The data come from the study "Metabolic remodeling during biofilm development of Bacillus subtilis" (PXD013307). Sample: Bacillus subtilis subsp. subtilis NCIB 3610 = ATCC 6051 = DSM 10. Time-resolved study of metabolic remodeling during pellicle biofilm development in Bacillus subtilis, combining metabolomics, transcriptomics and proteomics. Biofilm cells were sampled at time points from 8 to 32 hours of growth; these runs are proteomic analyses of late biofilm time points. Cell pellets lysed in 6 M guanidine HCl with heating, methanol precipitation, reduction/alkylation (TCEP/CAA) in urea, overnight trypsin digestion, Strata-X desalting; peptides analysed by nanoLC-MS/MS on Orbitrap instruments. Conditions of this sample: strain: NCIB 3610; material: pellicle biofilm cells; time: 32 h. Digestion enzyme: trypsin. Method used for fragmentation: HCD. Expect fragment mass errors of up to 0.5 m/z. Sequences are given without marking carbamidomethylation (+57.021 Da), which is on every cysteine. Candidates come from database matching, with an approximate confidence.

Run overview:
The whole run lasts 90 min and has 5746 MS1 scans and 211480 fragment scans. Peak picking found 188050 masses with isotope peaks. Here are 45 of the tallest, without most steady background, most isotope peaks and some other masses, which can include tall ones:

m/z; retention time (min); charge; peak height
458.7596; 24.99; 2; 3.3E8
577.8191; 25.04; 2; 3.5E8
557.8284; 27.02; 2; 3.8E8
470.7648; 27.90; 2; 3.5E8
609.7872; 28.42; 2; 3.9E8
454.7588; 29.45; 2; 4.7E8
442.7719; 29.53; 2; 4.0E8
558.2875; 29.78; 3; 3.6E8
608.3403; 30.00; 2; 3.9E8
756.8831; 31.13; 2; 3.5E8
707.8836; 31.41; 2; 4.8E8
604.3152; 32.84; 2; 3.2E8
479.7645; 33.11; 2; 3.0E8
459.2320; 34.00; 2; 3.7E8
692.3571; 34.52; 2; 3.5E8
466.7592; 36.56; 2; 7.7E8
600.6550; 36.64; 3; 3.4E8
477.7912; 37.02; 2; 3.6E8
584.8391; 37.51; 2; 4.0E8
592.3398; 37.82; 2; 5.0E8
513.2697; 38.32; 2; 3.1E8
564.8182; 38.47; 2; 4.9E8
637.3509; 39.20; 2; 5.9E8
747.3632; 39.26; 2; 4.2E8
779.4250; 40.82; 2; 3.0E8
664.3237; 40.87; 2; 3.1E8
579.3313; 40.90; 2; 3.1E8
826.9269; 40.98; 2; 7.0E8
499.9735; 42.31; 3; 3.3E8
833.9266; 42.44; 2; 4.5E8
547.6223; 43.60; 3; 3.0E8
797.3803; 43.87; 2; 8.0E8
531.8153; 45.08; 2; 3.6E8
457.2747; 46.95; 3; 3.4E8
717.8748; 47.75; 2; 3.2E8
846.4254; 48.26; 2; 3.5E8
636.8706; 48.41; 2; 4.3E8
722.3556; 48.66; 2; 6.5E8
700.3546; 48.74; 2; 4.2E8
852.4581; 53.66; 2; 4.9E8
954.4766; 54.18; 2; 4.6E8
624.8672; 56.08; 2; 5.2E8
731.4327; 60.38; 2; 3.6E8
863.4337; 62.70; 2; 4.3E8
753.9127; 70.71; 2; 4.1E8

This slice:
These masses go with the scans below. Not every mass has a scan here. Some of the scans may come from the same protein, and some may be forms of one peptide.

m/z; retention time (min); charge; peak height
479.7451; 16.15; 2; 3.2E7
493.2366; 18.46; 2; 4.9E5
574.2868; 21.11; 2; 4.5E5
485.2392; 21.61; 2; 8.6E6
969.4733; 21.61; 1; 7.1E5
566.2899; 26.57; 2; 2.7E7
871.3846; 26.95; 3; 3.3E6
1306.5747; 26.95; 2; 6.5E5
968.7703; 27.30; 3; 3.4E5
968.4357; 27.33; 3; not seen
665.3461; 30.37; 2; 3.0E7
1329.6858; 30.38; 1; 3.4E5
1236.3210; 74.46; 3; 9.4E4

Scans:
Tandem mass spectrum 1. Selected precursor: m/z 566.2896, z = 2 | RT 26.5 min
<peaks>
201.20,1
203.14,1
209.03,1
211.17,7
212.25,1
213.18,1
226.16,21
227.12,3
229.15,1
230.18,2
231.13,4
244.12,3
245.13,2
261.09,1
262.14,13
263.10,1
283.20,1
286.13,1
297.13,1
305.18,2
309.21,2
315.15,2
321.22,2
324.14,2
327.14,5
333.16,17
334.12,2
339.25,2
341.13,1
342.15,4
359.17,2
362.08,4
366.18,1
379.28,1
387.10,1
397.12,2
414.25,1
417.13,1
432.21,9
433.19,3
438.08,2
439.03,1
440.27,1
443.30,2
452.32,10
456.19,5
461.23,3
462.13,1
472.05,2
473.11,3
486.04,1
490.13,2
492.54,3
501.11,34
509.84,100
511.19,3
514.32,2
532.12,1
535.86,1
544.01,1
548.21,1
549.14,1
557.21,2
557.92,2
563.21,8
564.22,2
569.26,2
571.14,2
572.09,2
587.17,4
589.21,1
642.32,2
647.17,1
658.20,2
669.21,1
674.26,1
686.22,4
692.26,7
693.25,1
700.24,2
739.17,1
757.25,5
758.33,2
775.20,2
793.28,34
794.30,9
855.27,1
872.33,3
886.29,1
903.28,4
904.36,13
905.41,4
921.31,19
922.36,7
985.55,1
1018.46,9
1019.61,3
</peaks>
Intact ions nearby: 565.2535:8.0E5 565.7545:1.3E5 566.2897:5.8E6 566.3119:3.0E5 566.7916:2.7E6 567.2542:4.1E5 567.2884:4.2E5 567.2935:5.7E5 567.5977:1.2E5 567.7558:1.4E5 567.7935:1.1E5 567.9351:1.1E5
Assignment: LPQTEMVADK [confident, 99%]
Explained peaks: 262.14 = y_2, 333.16 = y_3, 432.21 = y_4, 563.21 = y_5, 692.26 = y_6, 793.28 = y_7, 397.12 = y_7++, 921.31 = y_8, 461.23 = y_8++, 1018.46 = y_9, 509.84 = y_9++, 211.17 = b_2, 339.25 = b_3, 569.26 = b_5, 244.12 = y_2-H2O, 904.36 = y_8-NH3, 452.32 = y_8-H2O++, 433.19 = y_4 isotope, 564.22 = y_5 isotope, 693.25 = y_6 isotope, 794.30 = y_7 isotope, 905.41 = y_8-NH3 isotope, 922.36 = y_8 isotope, 1019.61 = y_9 isotope

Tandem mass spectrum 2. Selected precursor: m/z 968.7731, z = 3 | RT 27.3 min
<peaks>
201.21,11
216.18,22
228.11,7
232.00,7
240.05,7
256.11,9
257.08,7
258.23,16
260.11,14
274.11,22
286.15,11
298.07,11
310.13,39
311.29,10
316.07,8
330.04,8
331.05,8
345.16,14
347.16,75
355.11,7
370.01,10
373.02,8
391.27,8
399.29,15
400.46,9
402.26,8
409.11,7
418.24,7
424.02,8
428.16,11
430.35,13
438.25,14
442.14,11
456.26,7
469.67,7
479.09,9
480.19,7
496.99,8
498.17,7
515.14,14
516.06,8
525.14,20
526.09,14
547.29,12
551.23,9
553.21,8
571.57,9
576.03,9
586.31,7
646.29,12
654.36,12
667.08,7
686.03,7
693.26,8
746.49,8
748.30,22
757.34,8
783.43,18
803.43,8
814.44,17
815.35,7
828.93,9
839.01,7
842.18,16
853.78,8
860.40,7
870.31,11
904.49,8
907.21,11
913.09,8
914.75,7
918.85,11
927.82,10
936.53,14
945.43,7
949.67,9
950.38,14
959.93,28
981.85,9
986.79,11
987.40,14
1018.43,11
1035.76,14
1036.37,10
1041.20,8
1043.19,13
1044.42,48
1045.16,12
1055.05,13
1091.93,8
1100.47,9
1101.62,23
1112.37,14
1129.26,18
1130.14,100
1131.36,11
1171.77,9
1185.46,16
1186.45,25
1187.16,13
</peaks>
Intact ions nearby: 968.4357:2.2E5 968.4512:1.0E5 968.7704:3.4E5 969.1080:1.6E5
Assignment: SVSSGDLGIDTDEDQKQSEEEESKYK via the M+1 peak [probable, 95%]
Explained peaks: 310.13 = y_2, 438.25 = y_3, 525.14 = y_4, 654.36 = y_5, 783.43 = y_6, 814.44 = y_13++, 936.53 = y_15++, 1044.42 = y_17++, 274.11 = b_3, 418.24 = b_5, 646.29 = b_7, 256.11 = b_3-H2O, 515.14 = b_6-H2O, 987.40 = y_16++ or b_19-H2O++

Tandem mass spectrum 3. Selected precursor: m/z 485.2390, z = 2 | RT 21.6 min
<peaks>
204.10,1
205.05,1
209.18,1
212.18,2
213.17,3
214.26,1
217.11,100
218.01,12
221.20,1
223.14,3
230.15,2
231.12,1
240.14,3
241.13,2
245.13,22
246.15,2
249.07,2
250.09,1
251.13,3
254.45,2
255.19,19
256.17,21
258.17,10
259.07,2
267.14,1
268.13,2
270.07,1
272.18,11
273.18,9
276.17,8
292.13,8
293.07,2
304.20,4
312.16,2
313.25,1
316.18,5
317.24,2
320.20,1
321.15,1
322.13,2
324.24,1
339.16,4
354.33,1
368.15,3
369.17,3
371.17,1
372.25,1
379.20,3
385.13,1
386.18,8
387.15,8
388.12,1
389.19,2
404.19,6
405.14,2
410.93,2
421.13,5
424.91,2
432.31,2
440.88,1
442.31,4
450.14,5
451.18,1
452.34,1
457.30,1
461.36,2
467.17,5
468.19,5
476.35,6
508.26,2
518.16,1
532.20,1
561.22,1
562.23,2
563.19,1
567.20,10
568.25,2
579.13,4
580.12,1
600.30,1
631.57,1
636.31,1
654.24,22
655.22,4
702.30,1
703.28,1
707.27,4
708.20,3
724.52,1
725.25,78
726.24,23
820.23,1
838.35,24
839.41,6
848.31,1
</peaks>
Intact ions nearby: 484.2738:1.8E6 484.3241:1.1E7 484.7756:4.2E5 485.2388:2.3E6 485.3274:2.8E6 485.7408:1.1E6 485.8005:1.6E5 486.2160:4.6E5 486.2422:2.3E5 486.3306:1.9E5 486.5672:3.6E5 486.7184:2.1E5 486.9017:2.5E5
Assignment: MLASYQEK [confident, 99%]
Explained peaks: 276.17 = y_2, 404.19 = y_3, 567.20 = y_4, 654.24 = y_5, 725.25 = y_6, 838.35 = y_7, 245.13 = b_2, 316.18 = b_3, 258.17 = y_2-H2O, 387.15 = y_3-NH3, 707.27 = y_6-H2O, 217.11 = a_2, 388.12 = y_3-NH3 isotope, 405.14 = y_3 isotope, 568.25 = y_4 isotope, 655.22 = y_5 isotope, 726.24 = y_6 isotope, 839.41 = y_7 isotope

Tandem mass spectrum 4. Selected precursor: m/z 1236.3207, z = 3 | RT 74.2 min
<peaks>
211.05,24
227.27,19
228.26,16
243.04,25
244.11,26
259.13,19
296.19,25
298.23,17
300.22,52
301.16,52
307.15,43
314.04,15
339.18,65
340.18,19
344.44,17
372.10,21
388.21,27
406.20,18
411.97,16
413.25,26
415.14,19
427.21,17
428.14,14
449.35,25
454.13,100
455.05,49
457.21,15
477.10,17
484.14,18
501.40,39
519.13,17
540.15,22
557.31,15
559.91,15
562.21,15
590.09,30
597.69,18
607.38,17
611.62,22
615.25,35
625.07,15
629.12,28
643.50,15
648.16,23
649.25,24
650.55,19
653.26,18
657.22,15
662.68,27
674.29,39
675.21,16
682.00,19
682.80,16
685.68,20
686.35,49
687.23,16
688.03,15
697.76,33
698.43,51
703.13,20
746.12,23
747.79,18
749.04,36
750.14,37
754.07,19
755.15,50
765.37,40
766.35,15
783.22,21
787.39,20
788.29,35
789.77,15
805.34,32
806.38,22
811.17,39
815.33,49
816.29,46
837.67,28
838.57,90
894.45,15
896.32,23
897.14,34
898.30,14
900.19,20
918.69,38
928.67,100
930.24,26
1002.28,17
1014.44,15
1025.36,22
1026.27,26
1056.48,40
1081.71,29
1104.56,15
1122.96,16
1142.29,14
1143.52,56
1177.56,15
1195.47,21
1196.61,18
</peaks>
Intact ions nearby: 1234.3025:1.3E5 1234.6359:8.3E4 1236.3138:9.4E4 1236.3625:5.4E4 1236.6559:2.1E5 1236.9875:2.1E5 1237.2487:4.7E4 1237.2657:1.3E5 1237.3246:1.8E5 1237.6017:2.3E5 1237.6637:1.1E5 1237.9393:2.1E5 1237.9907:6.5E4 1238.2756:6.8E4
Assignment: LSLYTNLLYNQALLIEGLPIQDPVEFTNNICK [confident, 99%]
Explained peaks: 307.15 = y_2, 648.16 = y_5, 896.32 = y_7, 1025.36 = y_8, 805.34 = b_7, 918.69 = b_8, 1081.71 = b_9, 296.19 = b_3-H2O, 787.39 = b_7-H2O, 806.38 = b_7 isotope

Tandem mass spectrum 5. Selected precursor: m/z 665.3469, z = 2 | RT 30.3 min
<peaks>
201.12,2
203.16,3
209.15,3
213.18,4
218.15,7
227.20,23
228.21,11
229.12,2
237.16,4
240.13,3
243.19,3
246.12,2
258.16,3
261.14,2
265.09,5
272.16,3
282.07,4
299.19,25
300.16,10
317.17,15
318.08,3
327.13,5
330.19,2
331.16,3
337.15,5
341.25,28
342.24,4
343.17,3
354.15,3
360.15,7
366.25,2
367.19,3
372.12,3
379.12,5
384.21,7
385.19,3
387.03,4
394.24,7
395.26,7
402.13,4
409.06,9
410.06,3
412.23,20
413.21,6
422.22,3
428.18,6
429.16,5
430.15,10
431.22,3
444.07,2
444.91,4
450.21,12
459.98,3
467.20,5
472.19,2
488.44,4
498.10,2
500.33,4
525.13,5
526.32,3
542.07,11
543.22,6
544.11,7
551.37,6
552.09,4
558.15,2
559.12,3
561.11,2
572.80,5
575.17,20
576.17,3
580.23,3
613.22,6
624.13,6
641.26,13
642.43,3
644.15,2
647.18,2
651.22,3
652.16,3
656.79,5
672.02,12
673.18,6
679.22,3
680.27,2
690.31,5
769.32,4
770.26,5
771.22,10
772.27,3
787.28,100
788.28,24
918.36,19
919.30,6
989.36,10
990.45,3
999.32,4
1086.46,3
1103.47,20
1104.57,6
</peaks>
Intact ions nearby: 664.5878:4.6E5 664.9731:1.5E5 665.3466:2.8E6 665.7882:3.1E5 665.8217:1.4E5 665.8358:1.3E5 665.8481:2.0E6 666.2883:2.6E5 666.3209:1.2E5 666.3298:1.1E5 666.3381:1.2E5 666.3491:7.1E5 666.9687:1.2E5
Assignment: ILNAMPDSQNVK [confident, 99%]
Explained peaks: 246.12 = y_2, 360.15 = y_3, 575.17 = y_5, 690.31 = y_6, 787.28 = y_7, 918.36 = y_8, 989.36 = y_9, 1103.47 = y_10, 227.20 = b_2, 341.25 = b_3, 412.23 = b_4, 769.32 = y_7-H2O, 770.26 = y_7-NH3, 1086.46 = y_10-NH3, 209.15 = b_2-H2O, 525.13 = b_5-H2O, 384.21 = a_4, 413.21 = b_4 isotope, 576.17 = y_5 isotope, 788.28 = y_7 isotope, 919.30 = y_8 isotope, 990.45 = y_9 isotope, 1104.57 = y_10 isotope

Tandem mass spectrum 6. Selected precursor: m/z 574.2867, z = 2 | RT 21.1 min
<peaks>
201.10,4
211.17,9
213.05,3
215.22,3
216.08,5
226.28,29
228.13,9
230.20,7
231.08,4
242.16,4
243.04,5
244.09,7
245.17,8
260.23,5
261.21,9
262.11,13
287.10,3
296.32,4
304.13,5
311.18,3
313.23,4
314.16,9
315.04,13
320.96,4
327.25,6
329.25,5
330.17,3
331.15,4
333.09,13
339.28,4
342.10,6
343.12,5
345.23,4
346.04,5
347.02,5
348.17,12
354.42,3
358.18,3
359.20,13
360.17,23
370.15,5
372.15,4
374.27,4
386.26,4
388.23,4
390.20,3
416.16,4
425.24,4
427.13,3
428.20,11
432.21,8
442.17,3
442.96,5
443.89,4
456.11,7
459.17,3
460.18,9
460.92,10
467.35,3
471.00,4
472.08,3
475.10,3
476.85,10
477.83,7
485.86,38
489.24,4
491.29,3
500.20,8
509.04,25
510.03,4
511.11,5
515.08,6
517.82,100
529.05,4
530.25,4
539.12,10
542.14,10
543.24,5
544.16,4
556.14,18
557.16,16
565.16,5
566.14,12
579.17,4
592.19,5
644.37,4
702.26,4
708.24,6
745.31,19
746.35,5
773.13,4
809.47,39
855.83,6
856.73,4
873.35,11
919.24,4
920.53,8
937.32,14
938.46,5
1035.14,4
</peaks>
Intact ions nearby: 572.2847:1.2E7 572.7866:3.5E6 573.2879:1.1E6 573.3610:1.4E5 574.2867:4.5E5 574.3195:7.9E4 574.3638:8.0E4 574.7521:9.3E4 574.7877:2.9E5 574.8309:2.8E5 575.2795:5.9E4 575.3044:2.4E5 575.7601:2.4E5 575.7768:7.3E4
Against scan 1, this peptide measures about 15.99 Da heavier. Shared peaks include scan 1's b_2, b_3, y_2, y_3 and y_4. Shifted by that mass, divided by the ion's charge: scan 1's y_5 to 579.17, y_6 to 708.24, y_7 to 809.47, y_8 to 937.32, y_9++ to 517.82.
Assignment: LPQTEM(+15.99)VADK [confident, 99%]
Explained peaks: 262.11 = y_2, 333.09 = y_3, 432.21 = y_4, 579.17 = y_5, 708.24 = y_6, 809.47 = y_7, 937.32 = y_8, 517.82 = y_9++, 211.17 = b_2, 339.28 = b_3, 244.09 = y_2-H2O, 311.18 = a_3, 938.46 = y_8 isotope

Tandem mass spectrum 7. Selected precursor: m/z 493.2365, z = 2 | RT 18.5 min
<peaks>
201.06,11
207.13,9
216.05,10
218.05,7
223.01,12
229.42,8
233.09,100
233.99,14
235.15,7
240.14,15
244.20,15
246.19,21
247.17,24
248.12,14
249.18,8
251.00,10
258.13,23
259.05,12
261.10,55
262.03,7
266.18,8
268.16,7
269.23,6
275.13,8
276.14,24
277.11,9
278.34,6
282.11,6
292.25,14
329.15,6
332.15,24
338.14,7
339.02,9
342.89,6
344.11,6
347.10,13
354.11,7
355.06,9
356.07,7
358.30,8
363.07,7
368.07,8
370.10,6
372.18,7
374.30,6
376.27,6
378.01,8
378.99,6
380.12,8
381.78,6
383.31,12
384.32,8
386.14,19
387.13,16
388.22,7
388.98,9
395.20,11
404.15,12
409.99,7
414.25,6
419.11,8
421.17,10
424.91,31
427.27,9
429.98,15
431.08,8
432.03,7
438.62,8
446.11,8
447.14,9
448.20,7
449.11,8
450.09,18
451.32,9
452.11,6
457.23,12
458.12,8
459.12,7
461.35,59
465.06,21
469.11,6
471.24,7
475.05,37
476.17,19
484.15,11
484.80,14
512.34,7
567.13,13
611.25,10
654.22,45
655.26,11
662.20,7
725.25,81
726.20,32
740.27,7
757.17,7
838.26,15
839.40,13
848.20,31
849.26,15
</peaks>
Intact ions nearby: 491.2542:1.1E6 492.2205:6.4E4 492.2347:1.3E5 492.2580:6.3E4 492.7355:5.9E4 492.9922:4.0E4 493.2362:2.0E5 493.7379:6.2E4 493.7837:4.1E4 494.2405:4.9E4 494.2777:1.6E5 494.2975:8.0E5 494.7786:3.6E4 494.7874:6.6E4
Against scan 3, this peptide measures about 16.00 Da heavier. Recurring here: that scan's y_2, y_3, y_4, y_5, y_6 and y_7. Shifted by that mass: that scan's b_2 to 261.10, b_3 to 332.15.
Assignment: M(+15.99)LASYQEK [confident, 99%]
Explained peaks: 276.14 = y_2, 404.15 = y_3, 567.13 = y_4, 654.22 = y_5, 725.25 = y_6, 838.26 = y_7, 261.10 = b_2, 332.15 = b_3, 419.11 = b_4, 258.13 = y_2-H2O, 386.14 = y_3-H2O, 233.09 = a_2, 484.15 = precursor-H2O++, 655.26 = y_5 isotope, 726.20 = y_6 isotope

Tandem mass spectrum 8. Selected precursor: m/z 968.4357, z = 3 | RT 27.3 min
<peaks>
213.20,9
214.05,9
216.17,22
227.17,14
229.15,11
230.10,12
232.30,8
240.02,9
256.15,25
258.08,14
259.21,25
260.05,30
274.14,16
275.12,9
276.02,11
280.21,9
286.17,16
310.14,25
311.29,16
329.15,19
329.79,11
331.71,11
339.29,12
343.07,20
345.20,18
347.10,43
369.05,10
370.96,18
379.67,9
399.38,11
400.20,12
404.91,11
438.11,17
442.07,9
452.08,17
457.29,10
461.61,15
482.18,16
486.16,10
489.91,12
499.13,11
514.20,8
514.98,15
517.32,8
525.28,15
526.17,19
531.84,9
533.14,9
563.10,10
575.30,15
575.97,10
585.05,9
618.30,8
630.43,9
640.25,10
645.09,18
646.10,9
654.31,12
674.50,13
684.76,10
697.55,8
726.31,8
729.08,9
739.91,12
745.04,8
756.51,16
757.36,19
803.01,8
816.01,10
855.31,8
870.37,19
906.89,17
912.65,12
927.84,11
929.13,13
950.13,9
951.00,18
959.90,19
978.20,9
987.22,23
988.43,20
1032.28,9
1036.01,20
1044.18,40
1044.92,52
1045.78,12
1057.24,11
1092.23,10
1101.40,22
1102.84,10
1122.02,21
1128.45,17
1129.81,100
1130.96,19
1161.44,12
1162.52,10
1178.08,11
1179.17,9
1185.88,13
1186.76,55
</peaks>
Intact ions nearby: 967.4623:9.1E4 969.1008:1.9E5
Assignment: SVSSGDLGIDTDEDQKQSEEEESKYK [confident, 99%]
Explained peaks: 310.14 = y_2, 438.11 = y_3, 525.28 = y_4, 654.31 = y_5, 1128.45 = y_9, 987.22 = y_16++, 1044.92 = y_17++, 1129.81 = y_19++, 274.14 = b_3, 533.14 = b_6, 256.15 = b_3-H2O, 400.20 = b_5-H2O

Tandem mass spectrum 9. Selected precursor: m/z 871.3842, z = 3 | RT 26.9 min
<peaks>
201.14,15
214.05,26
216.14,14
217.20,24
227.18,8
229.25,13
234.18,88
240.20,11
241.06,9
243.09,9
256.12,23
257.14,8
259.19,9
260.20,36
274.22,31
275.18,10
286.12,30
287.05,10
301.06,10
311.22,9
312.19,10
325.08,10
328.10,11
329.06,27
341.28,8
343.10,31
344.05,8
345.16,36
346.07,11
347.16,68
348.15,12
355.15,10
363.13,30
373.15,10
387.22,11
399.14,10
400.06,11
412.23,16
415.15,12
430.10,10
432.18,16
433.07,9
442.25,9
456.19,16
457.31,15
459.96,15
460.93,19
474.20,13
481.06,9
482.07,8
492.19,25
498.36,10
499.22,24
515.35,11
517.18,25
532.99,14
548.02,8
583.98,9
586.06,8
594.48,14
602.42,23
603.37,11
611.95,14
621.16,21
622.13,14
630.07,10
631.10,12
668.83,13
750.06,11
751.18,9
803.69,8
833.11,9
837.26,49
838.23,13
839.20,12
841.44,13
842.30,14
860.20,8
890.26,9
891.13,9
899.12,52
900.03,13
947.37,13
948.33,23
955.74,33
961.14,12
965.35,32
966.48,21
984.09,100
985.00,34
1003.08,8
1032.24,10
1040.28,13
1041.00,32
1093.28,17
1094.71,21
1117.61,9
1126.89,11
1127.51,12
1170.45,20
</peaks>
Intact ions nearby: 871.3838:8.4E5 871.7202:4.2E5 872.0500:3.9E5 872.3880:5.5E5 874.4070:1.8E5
Compared with scan 8, the neutral mass is about 291.15 Da lighter. Shared peaks include that scan's b_3. Shifted by that mass, divided by the ion's charge: scan 8's y_4 to 234.18 (y_2 here), y_5 to 363.13 (y_3 here), y_9 to 837.26 (y_7 here), y_16++ to 841.44 (y_14++ here), y_17++ to 899.12 (y_15++ here).
Assignment: SVSSGDLGIDTDEDQKQSEEEESK [confident, 99%]
Explained peaks: 234.18 = y_2, 363.13 = y_3, 492.19 = y_4, 621.16 = y_5, 837.26 = y_7, 965.35 = y_8, 841.44 = y_14++, 899.12 = y_15++, 955.74 = y_16++, 984.09 = y_17++, 274.22 = b_3, 216.14 = y_2-H2O, 345.16 = y_3-H2O, 474.20 = y_4-H2O, 947.37 = y_8-H2O, 948.33 = y_8-NH3, 256.12 = b_3-H2O, 343.10 = b_4-H2O, 838.23 = y_7 isotope, 966.48 = y_8 isotope

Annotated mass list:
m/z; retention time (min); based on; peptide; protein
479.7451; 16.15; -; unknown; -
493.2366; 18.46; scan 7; M(+15.99)LASYQEK; htpG
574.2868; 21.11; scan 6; LPQTEM(+15.99)VADK; htpG
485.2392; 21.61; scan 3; MLASYQEK; htpG
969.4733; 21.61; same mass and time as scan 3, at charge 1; MLASYQEK; htpG
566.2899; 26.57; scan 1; LPQTEMVADK; htpG
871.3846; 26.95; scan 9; SVSSGDLGIDTDEDQKQSEEEESK; htpG
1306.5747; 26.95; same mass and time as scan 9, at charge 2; SVSSGDLGIDTDEDQKQSEEEESK; htpG
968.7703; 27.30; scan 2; SVSSGDLGIDTDEDQKQSEEEESKYK via the M+1 peak; htpG
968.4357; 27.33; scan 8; SVSSGDLGIDTDEDQKQSEEEESKYK; htpG
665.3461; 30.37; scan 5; ILNAMPDSQNVK; htpG
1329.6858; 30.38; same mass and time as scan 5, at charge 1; ILNAMPDSQNVK; htpG
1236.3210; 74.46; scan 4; LSLYTNLLYNQALLIEGLPIQDPVEFTNNICK; htpG

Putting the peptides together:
- Scans 1, 2, 3, 4, 5, 6, 7, 8 and 9: 6 peptides of Chaperone protein HtpG (htpG, P46208). These scans cover residues 447-456, 474-481, 485-510, 553-564 and 592-623 of its 626 residues.